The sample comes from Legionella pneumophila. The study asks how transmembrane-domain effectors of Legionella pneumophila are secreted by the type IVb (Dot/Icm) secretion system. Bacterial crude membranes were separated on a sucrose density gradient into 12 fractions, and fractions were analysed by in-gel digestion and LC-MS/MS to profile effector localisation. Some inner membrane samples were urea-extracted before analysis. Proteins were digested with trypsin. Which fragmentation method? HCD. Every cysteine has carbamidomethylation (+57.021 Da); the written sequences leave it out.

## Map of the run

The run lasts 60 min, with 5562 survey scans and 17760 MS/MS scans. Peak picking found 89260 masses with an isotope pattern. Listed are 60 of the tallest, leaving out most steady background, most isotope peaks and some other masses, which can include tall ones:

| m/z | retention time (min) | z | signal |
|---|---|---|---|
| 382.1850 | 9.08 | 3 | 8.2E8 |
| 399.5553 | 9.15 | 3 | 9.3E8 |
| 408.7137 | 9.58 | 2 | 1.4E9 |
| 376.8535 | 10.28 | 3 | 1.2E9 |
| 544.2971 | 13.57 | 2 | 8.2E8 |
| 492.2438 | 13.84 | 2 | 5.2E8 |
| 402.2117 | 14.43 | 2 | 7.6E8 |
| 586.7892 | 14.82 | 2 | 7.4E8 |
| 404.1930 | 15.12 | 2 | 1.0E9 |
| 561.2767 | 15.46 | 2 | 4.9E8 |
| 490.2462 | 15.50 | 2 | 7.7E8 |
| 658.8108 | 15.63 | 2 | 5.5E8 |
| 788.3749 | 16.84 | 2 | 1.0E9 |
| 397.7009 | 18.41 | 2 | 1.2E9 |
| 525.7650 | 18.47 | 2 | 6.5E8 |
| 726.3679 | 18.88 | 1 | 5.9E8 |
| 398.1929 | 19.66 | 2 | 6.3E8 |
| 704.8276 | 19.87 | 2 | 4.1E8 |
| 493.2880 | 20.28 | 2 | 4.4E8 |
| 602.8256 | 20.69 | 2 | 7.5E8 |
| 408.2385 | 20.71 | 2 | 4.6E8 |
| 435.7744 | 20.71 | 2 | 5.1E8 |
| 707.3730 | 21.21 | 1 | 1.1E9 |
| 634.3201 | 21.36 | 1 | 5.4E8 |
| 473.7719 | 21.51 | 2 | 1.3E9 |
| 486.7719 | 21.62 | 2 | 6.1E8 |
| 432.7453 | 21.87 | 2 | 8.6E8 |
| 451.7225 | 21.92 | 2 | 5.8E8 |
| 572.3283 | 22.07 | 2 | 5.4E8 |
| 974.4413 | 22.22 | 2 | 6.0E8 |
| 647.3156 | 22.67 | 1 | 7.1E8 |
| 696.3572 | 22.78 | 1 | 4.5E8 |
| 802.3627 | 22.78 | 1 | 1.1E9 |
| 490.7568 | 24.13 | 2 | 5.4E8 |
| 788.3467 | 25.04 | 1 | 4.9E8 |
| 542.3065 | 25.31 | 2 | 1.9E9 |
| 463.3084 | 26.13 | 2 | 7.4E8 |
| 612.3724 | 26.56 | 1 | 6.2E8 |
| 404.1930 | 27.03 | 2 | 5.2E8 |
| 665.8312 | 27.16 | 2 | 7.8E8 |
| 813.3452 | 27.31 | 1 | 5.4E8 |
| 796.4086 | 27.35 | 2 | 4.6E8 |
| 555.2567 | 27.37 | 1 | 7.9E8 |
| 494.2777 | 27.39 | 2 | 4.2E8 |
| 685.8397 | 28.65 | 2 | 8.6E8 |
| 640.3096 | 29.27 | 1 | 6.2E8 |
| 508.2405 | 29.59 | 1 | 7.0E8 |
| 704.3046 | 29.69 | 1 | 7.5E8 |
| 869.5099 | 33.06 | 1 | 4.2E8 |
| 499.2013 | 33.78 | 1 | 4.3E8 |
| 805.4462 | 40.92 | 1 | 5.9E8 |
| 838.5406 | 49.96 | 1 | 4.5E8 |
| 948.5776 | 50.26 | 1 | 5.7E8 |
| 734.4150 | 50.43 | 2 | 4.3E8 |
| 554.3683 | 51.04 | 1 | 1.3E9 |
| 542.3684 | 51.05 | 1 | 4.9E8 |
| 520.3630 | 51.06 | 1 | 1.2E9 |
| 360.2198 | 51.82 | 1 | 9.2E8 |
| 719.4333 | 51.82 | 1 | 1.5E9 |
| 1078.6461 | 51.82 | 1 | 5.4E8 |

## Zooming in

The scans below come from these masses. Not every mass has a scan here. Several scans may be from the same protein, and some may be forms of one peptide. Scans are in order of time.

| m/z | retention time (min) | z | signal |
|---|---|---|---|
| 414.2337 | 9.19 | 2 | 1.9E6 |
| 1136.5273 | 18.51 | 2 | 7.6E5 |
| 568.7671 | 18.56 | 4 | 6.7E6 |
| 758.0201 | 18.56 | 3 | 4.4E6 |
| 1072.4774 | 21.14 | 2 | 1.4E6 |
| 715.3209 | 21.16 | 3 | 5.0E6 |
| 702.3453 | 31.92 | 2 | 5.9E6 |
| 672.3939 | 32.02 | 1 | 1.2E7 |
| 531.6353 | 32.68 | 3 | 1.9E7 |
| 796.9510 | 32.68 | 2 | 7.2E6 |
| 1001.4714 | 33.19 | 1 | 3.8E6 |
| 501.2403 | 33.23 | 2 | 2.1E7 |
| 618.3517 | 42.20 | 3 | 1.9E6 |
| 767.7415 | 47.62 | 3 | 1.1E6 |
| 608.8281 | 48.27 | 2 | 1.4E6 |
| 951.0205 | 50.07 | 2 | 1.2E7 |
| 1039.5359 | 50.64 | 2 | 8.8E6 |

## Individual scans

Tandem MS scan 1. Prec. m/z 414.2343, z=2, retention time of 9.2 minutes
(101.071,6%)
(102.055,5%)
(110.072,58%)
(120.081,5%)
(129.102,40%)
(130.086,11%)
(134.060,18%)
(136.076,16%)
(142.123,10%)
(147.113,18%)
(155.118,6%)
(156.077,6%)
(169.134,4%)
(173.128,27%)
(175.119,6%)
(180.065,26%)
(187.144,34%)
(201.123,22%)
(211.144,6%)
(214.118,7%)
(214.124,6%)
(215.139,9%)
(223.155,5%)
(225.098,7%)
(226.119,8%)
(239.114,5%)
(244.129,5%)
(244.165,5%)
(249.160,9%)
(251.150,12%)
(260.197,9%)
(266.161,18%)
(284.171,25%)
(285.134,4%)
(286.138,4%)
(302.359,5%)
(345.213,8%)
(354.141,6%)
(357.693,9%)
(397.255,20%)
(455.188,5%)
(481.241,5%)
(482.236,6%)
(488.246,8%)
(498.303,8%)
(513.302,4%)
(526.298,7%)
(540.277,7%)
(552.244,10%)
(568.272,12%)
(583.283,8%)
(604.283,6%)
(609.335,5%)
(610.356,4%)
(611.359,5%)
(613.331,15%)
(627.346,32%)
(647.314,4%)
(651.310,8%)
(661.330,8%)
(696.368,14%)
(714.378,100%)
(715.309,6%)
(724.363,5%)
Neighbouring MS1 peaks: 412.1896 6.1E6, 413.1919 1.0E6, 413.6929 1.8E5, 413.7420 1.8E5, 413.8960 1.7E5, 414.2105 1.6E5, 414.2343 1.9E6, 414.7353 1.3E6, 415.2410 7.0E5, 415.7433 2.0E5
Ranking:
  LTDTHKL (99%)
From: Protein-L-isoaspartate O-methyltransferase (pcm, A0A378K231)
Peak labels: 110.072 [imm(H)], 187.144 [a2], 215.139 [b2], 260.197 [y2], 354.141 [internal DTH], 357.693 [y6++], 397.255 [y3], 455.188 [internal TDTH], 482.236 [internal DTHK], 498.303 [y4], 540.277 [a5], 568.272 [b5], 613.331 [y5], 696.368 [b6], 714.378 [y6]

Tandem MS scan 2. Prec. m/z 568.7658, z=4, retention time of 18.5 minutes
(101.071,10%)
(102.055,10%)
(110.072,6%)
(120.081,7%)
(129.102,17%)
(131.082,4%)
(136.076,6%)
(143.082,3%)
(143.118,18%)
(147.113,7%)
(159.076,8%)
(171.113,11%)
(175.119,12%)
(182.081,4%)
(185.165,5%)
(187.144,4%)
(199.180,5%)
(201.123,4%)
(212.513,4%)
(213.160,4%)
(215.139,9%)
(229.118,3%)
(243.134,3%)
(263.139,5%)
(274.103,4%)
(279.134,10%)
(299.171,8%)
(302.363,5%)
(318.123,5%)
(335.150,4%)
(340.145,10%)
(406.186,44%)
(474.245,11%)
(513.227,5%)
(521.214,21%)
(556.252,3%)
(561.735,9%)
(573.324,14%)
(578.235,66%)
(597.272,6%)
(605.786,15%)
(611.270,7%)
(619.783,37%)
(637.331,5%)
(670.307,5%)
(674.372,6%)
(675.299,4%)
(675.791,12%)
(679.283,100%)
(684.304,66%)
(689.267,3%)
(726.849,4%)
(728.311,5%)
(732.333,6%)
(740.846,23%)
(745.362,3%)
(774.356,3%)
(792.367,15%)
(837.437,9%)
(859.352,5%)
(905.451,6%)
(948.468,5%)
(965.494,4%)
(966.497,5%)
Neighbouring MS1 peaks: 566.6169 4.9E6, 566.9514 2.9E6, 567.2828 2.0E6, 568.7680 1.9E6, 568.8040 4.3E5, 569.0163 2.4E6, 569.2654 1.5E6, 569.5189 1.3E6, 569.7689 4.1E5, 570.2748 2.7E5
Ranking:
  KLEEHNCNNVELITGDACR (99%)
From: Protein-L-isoaspartate O-methyltransferase (pcm, A0A378K231)
Peak labels: 102.055 [imm(E)], 110.072 [imm(H)], 131.082 [internal TG-CO], 159.076 [internal TG], 175.119 [y1], 187.144 [internal IT-CO], 201.123 [internal VE-CO], 215.139 [internal IT], 229.118 [internal VE], 243.134 [internal LE], 274.103 [internal TGD], 318.123 [y2-NH3], 335.150 [y2], 340.145 [y6++], 406.186 [y3], 513.227 [b8++], 521.214 [y4], 561.735 [b9-NH3++], 578.235 [y5], 611.270 [b10-NH3++], 619.783 [b10++], 637.331 [b5], 675.299 [b11-H2O++], 675.791 [b11-NH3++], 679.283 [y6], 684.304 [b11++], 732.333 [b12-NH3++], 740.846 [b12++], 774.356 [y7-H2O], 792.367 [y7], 905.451 [y8]

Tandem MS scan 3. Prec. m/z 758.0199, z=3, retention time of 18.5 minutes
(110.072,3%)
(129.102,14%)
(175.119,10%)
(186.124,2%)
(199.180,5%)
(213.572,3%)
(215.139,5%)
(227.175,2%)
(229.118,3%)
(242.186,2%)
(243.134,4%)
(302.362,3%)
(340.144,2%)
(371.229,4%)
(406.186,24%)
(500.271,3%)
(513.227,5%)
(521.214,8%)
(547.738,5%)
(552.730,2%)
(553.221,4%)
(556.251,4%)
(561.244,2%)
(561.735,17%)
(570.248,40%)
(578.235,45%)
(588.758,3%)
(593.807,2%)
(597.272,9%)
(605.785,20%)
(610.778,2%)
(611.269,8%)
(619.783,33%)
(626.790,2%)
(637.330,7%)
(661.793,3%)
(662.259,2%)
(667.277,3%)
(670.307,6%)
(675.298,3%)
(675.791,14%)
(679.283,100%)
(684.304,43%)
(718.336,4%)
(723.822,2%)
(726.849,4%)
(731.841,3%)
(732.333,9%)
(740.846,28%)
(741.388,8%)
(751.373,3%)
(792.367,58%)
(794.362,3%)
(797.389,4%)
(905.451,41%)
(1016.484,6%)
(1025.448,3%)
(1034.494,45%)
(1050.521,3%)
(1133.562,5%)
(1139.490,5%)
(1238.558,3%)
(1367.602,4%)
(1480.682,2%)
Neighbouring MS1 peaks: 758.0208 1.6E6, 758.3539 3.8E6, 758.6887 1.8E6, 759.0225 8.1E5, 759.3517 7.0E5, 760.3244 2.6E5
Same neutral mass as scan 2, in a different charge state and at about the same time. Shared peaks include scan 2's y1, y3, y4, y5, y6, y6++, y7 and y8.
Ranking:
  KLEEHNCNNVELITGDACR (99%)
From: Protein-L-isoaspartate O-methyltransferase (pcm, A0A378K231)
Peak labels: 110.072 [imm(H)], 175.119 [y1], 199.180 [internal LI-CO], 215.139 [internal IT], 227.175 [internal LI], 229.118 [internal VE], 242.186 [b2], 243.134 [internal LE], 340.144 [y6++], 371.229 [b3], 406.186 [y3], 500.271 [b4], 513.227 [b8++], 521.214 [y4], 561.244 [b9-H2O++], 561.735 [b9-NH3++], 570.248 [b9++], 578.235 [y5], 610.778 [b10-H2O++], 611.269 [b10-NH3++], 619.783 [b10++], 637.330 [b5], 662.259 [y6-NH3], 675.298 [b11-H2O++], 675.791 [b11-NH3++], 679.283 [y6], 684.304 [b11++], 731.841 [b12-H2O++], 732.333 [b12-NH3++], 740.846 [b12++], 751.373 [b6], 792.367 [y7], 797.389 [b13++], 905.451 [y8], 1016.484 [y9-H2O], 1025.448 [b8], 1034.494 [y9], 1133.562 [y10], 1139.490 [b9], 1238.558 [b10], 1367.602 [b11], 1480.682 [b12]

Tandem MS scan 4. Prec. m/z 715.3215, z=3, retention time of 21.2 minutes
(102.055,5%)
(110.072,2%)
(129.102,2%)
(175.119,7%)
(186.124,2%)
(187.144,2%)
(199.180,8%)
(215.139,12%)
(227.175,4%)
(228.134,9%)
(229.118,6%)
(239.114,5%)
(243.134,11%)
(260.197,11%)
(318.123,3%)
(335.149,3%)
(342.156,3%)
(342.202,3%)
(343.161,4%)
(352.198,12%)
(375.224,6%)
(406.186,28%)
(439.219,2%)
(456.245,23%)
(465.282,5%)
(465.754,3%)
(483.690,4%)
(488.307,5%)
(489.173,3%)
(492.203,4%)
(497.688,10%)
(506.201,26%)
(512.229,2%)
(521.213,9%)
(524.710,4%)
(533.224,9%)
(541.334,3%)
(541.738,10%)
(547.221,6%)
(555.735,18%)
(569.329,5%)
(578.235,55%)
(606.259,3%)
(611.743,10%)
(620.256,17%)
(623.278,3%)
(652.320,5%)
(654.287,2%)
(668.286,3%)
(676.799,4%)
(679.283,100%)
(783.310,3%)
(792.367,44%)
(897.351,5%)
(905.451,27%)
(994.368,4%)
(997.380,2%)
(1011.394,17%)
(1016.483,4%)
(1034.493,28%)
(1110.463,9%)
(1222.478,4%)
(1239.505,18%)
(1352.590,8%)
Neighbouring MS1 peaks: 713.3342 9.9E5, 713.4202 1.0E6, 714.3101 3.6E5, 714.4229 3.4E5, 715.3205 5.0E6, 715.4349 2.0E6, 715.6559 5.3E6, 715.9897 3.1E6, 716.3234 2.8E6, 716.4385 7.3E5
Compared with scan 2, the neutral mass is about 128.09 Da lighter. The peaks in common include that scan's y1, y2, y3, y4, y5, y6, y7 and y8. Moved by the same mass, divided by the ion's charge: scan 2's b10++ to 555.735 (b9++ here), b11++ to 620.256 (b10++ here), b12++ to 676.799 (b11++ here).
Ranking:
  LEEHNCNNVELITGDACR (99%)
From: Protein-L-isoaspartate O-methyltransferase (pcm, A0A378K231)
Peak labels: 102.055 [imm(E)], 110.072 [imm(H)], 175.119 [y1], 199.180 [internal LI-CO], 215.139 [a2], 227.175 [internal LI], 229.118 [internal VE], 243.134 [b2], 318.123 [y2-NH3], 335.149 [y2], 342.202 [internal VEL], 343.161 [internal NVE], 406.186 [y3], 456.245 [internal NVEL], 497.688 [b8-NH3++], 506.201 [b8++], 521.213 [y4], 547.221 [b9-NH3++], 555.735 [b9++], 578.235 [y5], 611.743 [b10-NH3++], 620.256 [b10++], 623.278 [b5], 668.286 [b11-NH3++], 676.799 [b11++], 679.283 [y6], 783.310 [b6], 792.367 [y7], 897.351 [b7], 905.451 [y8], 994.368 [b8-NH3], 1011.394 [b8], 1016.483 [y9-H2O], 1034.493 [y9], 1110.463 [b9], 1222.478 [b10-NH3], 1239.505 [b10], 1352.590 [b11]

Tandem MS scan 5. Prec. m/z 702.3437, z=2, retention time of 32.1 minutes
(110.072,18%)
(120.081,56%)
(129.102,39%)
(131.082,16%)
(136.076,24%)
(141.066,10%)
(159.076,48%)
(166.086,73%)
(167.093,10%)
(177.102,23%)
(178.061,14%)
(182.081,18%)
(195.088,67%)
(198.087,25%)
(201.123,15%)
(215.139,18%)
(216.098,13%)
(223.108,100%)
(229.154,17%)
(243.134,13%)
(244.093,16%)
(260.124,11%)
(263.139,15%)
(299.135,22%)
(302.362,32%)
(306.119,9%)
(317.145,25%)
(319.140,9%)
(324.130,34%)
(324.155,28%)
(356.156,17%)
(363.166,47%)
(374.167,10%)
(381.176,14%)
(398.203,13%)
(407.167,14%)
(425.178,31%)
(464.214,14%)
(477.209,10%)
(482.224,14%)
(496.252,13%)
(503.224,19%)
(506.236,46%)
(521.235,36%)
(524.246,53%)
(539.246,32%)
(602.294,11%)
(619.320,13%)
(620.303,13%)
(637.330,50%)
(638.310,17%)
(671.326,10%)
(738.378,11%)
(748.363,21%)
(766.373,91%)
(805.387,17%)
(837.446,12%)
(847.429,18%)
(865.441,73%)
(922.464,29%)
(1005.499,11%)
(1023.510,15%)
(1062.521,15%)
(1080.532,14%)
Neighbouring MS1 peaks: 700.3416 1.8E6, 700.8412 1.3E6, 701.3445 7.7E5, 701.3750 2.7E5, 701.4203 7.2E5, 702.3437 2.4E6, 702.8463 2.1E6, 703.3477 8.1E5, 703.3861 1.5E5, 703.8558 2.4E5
Ranking:
  GHETVLEVGTGTGF (99%)
From: Protein-L-isoaspartate O-methyltransferase (pcm, A0A378K231)
Peak labels: 110.072 [imm(H)], 120.081 [imm(F)], 131.082 [internal GT-CO], 141.066 [internal GT-H2O], 159.076 [internal GT], 166.086 [y1], 167.093 [a2], 195.088 [b2], 198.087 [internal GTG-H2O], 201.123 [internal TV], 215.139 [internal LE-CO], 216.098 [internal GTG], 223.108 [y2], 243.134 [internal LE], 260.124 [internal TGT], 306.119 [b3-H2O], 317.145 [internal GTGT], 324.130 [b3], 324.155 [y3], 363.166 [y4-H2O], 381.176 [y4], 407.167 [b4-H2O], 425.178 [b4], 464.214 [y5-H2O], 482.224 [y5], 496.252 [a5], 506.236 [b5-H2O], 521.235 [y6-H2O], 524.246 [b5], 539.246 [y6], 619.320 [b6-H2O], 620.303 [y7-H2O], 637.330 [b6], 638.310 [y7], 738.378 [a7], 748.363 [b7-H2O], 766.373 [b7], 837.446 [a8], 847.429 [b8-H2O], 865.441 [b8], 922.464 [b9], 1005.499 [b10-H2O], 1023.510 [b10], 1062.521 [b11-H2O], 1080.532 [b11]

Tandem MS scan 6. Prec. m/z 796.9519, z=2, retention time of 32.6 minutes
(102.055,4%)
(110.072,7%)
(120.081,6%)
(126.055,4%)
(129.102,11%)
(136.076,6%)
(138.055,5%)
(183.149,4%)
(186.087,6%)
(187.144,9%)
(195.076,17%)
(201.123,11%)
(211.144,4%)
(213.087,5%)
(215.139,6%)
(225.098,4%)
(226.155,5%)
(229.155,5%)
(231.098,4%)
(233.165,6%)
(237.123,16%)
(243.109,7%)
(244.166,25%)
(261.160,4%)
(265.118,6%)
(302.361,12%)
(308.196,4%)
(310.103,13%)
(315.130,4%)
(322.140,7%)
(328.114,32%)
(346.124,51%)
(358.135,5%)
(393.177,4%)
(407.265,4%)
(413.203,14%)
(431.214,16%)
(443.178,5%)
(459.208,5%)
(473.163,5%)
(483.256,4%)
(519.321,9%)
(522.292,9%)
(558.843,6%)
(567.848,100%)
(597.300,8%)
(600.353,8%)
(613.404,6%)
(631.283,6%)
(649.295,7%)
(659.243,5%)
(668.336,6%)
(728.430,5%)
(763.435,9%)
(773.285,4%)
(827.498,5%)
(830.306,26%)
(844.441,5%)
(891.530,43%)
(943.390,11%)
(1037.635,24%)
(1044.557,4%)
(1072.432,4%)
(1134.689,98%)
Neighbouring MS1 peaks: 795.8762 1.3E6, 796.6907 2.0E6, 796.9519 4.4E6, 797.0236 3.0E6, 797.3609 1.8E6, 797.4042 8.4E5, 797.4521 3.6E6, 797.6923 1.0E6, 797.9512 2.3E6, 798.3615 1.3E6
Ranking:
  ETDIPPLVDQLKPK (99%)
From: Protein-L-isoaspartate O-methyltransferase (pcm, A0A378K231)
Peak labels: 102.055 [a1], 129.102 [y1-H2O], 183.149 [internal IP-CO], 211.144 [internal IP], 213.087 [b2-H2O], 226.155 [y2-H2O], 231.098 [b2], 244.166 [y2], 308.196 [internal IPP], 328.114 [b3-H2O], 346.124 [b3], 407.265 [internal PPLV], 431.214 [a4], 459.208 [b4], 519.321 [y9++], 522.292 [internal PPLVD], 558.843 [y10-H2O++], 567.848 [y10++], 613.404 [y5], 728.430 [y6], 827.498 [y7], 1037.635 [y9], 1134.689 [y10]

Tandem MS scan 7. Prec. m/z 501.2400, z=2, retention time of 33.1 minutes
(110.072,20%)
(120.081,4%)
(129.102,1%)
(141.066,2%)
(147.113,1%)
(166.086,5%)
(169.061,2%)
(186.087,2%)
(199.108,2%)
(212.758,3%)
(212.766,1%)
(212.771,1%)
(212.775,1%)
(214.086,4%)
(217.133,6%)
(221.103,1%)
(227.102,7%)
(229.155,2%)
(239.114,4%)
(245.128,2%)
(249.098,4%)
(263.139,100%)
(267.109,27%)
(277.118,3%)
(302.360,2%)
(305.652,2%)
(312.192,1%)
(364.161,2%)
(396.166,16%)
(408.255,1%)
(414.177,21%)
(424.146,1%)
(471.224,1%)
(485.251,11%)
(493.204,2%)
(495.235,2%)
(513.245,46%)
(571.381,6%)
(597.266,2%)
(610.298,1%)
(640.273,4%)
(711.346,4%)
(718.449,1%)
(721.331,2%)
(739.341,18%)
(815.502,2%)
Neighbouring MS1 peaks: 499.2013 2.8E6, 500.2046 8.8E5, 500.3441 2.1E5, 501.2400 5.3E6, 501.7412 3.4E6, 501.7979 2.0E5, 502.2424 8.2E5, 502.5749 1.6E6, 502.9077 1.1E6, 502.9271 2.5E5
Ranking:
  HEFVPEPF (99%)
From: Protein-L-isoaspartate O-methyltransferase (pcm, A0A378K231)
Peak labels: 110.072 [imm(H)], 120.081 [imm(F)], 166.086 [y1], 199.108 [internal PE-CO], 227.102 [internal PE], 239.114 [a2], 245.128 [y2-H2O], 249.098 [b2-H2O], 263.139 [y2], 267.109 [b2], 277.118 [internal EF], 305.652 [b5++], 396.166 [b3-H2O], 414.177 [b3], 471.224 [y4-H2O], 485.251 [a4], 495.235 [b4-H2O], 513.245 [b4], 610.298 [b5], 711.346 [a6], 721.331 [b6-H2O], 739.341 [b6]

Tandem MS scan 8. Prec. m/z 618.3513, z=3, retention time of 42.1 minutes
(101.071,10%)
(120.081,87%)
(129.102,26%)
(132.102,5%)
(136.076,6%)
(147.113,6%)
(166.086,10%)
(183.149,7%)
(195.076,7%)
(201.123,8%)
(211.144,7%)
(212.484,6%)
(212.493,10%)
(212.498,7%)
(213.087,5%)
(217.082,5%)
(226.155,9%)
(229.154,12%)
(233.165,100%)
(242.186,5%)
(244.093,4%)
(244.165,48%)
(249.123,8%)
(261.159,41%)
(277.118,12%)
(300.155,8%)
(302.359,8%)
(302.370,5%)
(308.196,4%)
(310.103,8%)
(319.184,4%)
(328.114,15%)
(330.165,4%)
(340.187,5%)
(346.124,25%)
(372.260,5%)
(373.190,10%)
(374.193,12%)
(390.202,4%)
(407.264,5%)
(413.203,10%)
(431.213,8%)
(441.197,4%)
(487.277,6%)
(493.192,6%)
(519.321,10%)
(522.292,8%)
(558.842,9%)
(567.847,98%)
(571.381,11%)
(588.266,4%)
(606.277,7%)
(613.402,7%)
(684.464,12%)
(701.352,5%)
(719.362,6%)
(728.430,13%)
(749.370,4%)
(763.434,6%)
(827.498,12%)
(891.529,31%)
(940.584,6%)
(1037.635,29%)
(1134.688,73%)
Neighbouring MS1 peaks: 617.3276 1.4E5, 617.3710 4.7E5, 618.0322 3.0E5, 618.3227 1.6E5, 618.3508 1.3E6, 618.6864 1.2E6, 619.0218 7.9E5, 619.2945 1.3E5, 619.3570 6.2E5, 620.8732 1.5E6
Against scan 6, this peptide measures about 260.14 Da heavier. Recurring here: that scan's y2, y5, y6, y7, y9, y9++, y10 and y10++. Moved by the same mass: that scan's b3 to 606.277 (b5 here), b4 to 719.362 (b6 here).
Ranking:
  LFETDIPPLVDQLKPK (99%)
From: Protein-L-isoaspartate O-methyltransferase (pcm, A0A378K231)
Peak labels: 101.071 [imm(Q)], 120.081 [imm(F)], 129.102 [y1-H2O], 147.113 [y1], 183.149 [internal IP-CO], 211.144 [internal IP], 217.082 [internal TD], 226.155 [y2-H2O], 233.165 [a2], 242.186 [internal LK], 244.093 [internal DQ], 244.165 [y2], 249.123 [internal FE-CO], 261.159 [b2], 277.118 [internal FE], 308.196 [internal IPP], 328.114 [internal ETD-H2O], 330.165 [internal TDI], 346.124 [internal ETD], 372.260 [y3], 390.202 [b3], 407.264 [internal PPLV], 493.192 [internal FETD], 519.321 [y9++], 522.292 [internal PPLVD], 558.842 [y10-H2O++], 567.847 [y10++], 588.266 [b5-H2O], 606.277 [b5], 613.402 [y5], 701.352 [b6-H2O], 719.362 [b6], 728.430 [y6], 827.498 [y7], 940.584 [y8], 1037.635 [y9], 1134.688 [y10]

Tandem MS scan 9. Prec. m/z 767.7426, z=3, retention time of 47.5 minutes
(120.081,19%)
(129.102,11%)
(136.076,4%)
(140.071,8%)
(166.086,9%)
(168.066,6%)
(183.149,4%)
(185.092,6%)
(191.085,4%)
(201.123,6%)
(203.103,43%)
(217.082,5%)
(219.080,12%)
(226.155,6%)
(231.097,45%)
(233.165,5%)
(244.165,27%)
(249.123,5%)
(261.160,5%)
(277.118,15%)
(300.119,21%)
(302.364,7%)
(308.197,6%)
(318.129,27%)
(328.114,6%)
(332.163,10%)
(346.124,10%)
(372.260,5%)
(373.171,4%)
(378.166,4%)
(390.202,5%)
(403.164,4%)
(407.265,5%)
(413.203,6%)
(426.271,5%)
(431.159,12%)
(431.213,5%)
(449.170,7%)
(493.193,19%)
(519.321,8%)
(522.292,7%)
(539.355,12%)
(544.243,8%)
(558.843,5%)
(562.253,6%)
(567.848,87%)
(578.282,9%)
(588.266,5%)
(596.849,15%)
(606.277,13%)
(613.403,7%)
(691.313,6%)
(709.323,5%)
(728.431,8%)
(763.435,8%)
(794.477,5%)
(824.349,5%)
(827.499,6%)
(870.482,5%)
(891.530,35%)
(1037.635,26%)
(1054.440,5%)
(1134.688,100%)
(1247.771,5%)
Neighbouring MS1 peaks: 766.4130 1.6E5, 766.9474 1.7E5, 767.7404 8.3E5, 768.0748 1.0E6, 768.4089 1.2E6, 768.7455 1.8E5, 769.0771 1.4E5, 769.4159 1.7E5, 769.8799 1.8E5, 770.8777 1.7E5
Compared with scan 8, this peptide measures about 448.17 Da heavier. Recurring here: scan 8's y3, y5, y6, y7, y9, y9++, y10 and y10++. Shifted by that mass: scan 8's b2 to 709.323 (b6 here), b5 to 1054.440 (b9 here).
Ranking:
  TESMLFETDIPPLVDQLKPK (99%)
From: Protein-L-isoaspartate O-methyltransferase (pcm, A0A378K231)
Peak labels: 120.081 [imm(F)], 129.102 [y1-H2O], 191.085 [internal SM-CO], 203.103 [a2], 217.082 [internal ES], 219.080 [internal SM], 226.155 [y2-H2O], 231.097 [b2], 233.165 [internal LF-CO], 244.165 [y2], 249.123 [internal FE-CO], 261.160 [internal LF], 277.118 [internal FE], 300.119 [b3-H2O], 308.197 [internal IPP], 318.129 [b3], 328.114 [internal ETD-H2O], 332.163 [internal SML], 346.124 [internal ETD], 372.260 [y3], 378.166 [internal FET], 390.202 [internal LFE], 407.265 [internal PPLV], 431.159 [b4-H2O], 449.170 [b4], 493.193 [internal FETD], 519.321 [y9++], 522.292 [internal PPLVD], 544.243 [b5-H2O], 558.843 [y10-H2O++], 562.253 [b5], 567.848 [y10++], 613.403 [y5], 691.313 [b6-H2O], 709.323 [b6], 728.431 [y6], 827.499 [y7], 870.482 [y15++], 1037.635 [y9], 1054.440 [b9], 1134.688 [y10], 1247.771 [y11]

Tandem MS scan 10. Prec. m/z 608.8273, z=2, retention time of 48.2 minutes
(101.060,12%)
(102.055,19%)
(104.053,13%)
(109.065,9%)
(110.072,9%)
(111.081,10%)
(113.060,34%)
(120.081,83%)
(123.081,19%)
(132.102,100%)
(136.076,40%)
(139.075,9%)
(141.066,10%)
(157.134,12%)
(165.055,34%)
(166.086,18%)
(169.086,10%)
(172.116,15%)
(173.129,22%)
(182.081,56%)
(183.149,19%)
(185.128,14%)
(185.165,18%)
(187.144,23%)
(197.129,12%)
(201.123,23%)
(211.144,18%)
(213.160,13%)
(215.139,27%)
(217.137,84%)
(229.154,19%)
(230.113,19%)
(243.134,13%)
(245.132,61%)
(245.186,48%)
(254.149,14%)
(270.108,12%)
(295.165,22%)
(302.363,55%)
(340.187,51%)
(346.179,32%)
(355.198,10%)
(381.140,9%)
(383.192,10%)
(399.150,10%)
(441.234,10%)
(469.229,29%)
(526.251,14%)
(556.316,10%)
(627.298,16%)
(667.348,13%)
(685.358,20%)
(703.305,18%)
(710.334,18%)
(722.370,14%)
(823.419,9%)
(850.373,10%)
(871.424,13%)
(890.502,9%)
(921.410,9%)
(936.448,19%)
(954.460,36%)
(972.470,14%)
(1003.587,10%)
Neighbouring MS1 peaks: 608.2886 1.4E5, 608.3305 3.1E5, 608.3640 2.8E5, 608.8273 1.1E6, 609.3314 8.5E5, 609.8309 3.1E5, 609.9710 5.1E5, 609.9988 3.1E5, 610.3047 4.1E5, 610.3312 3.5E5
Ranking:
  MLTPLEEGTIL (50%)
  MLTPLEEGTII (50%)
Mass alone cannot separate the I and L versions.
From: Protein-L-isoaspartate O-methyltransferase (pcm, A0A378K231)
Peak labels (best match): 102.055 [imm(E)], 104.053 [imm(M)], 132.102 [y1], 217.137 [a2], 245.132 [b2], 245.186 [y2], 340.187 [internal PLE], 346.179 [b3], 441.234 [internal TPLE], 469.229 [internal PLEE], 526.251 [internal PLEEG], 556.316 [b5], 627.298 [internal PLEEGT], 667.348 [b6-H2O], 685.358 [b6], 871.424 [b8], 954.460 [b9-H2O], 972.470 [b9]

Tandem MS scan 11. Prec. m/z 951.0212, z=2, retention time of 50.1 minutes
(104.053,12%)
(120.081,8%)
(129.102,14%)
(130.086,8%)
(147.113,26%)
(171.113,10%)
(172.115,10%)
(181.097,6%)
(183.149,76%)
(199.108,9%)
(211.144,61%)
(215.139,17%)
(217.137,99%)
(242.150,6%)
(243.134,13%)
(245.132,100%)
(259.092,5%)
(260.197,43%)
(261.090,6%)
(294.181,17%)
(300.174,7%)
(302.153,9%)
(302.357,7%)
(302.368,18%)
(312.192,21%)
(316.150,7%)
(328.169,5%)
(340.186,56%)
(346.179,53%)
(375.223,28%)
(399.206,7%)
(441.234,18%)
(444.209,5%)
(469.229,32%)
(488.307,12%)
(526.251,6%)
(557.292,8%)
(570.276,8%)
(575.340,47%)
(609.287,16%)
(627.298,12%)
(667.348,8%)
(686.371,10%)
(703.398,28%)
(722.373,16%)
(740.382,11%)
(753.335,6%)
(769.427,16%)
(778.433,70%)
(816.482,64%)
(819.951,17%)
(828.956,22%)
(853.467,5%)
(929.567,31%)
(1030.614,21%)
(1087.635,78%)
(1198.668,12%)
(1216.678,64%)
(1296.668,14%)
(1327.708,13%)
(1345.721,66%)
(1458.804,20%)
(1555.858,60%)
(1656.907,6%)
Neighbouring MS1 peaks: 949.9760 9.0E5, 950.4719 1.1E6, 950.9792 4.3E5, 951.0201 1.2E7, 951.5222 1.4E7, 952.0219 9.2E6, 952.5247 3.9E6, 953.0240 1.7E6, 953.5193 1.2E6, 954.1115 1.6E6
Ranking:
  MLTPLEEGTILQSLDLK (99%)
From: Protein-L-isoaspartate O-methyltransferase (pcm, A0A378K231)
Peak labels: 104.053 [imm(M)], 129.102 [y1-H2O], 130.086 [y1-NH3], 147.113 [y1], 171.113 [internal TP-CO], 181.097 [internal TP-H2O], 183.149 [internal PL-CO], 199.108 [internal TP], 211.144 [internal PL], 215.139 [internal LT], 217.137 [a2], 242.150 [internal LQ], 243.134 [internal LE], 245.132 [b2], 259.092 [internal EE], 260.197 [y2], 294.181 [internal LTP-H2O], 312.192 [internal LTP], 316.150 [internal SLD], 328.169 [b3-H2O], 340.186 [internal PLE], 346.179 [b3], 375.223 [y3], 441.234 [internal TPLE], 444.209 [internal QSLD], 469.229 [internal PLEE], 488.307 [y4], 526.251 [internal PLEEG], 575.340 [y5], 627.298 [internal PLEEGT], 667.348 [b6-H2O], 686.371 [y6-NH3], 703.398 [y6], 769.427 [y14-H2O++], 778.433 [y14++], 816.482 [y7], 819.951 [y15-H2O++], 828.956 [y15++], 929.567 [y8], 1030.614 [y9], 1087.635 [y10], 1198.668 [y11-H2O], 1216.678 [y11], 1327.708 [y12-H2O], 1345.721 [y12], 1458.804 [y13], 1555.858 [y14], 1656.907 [y15]

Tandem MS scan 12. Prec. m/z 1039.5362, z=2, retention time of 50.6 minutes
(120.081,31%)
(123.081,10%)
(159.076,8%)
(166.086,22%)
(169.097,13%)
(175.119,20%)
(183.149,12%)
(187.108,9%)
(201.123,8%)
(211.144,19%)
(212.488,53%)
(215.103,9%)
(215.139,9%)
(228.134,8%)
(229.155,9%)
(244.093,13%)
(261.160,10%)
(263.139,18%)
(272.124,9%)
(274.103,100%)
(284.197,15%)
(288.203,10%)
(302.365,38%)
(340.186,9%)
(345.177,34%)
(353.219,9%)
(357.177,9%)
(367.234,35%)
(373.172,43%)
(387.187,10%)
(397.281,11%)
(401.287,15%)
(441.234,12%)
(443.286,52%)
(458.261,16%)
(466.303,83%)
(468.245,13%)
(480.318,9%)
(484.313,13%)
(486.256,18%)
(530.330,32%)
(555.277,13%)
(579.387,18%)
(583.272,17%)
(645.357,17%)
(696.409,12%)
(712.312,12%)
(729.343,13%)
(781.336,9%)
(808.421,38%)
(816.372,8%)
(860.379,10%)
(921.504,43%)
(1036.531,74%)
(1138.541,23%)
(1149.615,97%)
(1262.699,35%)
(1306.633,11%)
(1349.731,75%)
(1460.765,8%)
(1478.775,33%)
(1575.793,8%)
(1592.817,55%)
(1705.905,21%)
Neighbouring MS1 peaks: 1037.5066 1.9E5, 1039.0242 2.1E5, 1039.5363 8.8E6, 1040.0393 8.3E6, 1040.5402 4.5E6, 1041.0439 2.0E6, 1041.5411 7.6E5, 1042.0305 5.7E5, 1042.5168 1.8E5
Ranking:
  TGDVLNESILDLYDEILR (50%)
  TGDVLNESILDLYDELLR (50%)
Mass alone cannot separate the I and L versions.
From: Protein-L-isoaspartate O-methyltransferase (pcm, A0A378K231)
Peak labels (best match): 159.076 [b2], 175.119 [y1], 187.108 [internal DV-CO], 201.123 [internal SI], 215.103 [internal DV], 228.134 [internal LN], 244.093 [internal NE], 272.124 [internal GDV], 274.103 [b3], 288.203 [y2], 345.177 [a4], 357.177 [internal LNE], 373.172 [b4], 401.287 [y3], 458.261 [a5], 468.245 [b5-H2O], 486.256 [b5], 530.330 [y4], 583.272 [b6-NH3], 645.357 [y5], 712.312 [b7-NH3], 729.343 [b7], 808.421 [y6], 816.372 [b8], 921.504 [y7], 1036.531 [y8], 1149.615 [y9], 1262.699 [y10], 1349.731 [y11], 1460.765 [y12-H2O], 1478.775 [y12], 1575.793 [y13-NH3], 1592.817 [y13], 1705.905 [y14]

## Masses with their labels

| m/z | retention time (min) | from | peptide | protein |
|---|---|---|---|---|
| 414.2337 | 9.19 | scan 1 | LTDTHKL | pcm |
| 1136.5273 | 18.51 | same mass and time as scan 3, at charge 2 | KLEEHNCNNVELITGDACR | pcm |
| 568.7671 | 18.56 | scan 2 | KLEEHNCNNVELITGDACR | pcm |
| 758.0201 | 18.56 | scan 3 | KLEEHNCNNVELITGDACR | pcm |
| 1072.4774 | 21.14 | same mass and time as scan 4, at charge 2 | LEEHNCNNVELITGDACR | pcm |
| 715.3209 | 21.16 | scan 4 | LEEHNCNNVELITGDACR | pcm |
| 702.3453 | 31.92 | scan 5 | GHETVLEVGTGTGF | pcm |
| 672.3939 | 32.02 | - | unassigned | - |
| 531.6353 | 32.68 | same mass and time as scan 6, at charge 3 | ETDIPPLVDQLKPK | pcm |
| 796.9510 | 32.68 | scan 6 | ETDIPPLVDQLKPK | pcm |
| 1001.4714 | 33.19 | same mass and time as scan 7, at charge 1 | HEFVPEPF | pcm |
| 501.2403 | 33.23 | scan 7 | HEFVPEPF | pcm |
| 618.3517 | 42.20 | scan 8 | LFETDIPPLVDQLKPK | pcm |
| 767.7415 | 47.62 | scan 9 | TESMLFETDIPPLVDQLKPK | pcm |
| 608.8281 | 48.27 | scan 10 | MLTPLEEGTIL (I or L uncertain) | pcm |
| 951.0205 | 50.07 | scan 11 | MLTPLEEGTILQSLDLK | pcm |
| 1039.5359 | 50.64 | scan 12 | TGDVLNESILDLYDEILR (I or L uncertain) | pcm |

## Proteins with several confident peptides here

- Scans 1, 2, 3, 4, 5, 6, 7, 8, 9, 10, 11 and 12: 11 peptides of Protein-L-isoaspartate O-methyltransferase (pcm, A0A378K231). These scans cover residues 24-49, 67-97, 125-143, 163-169 and 201-220 of its 224 residues.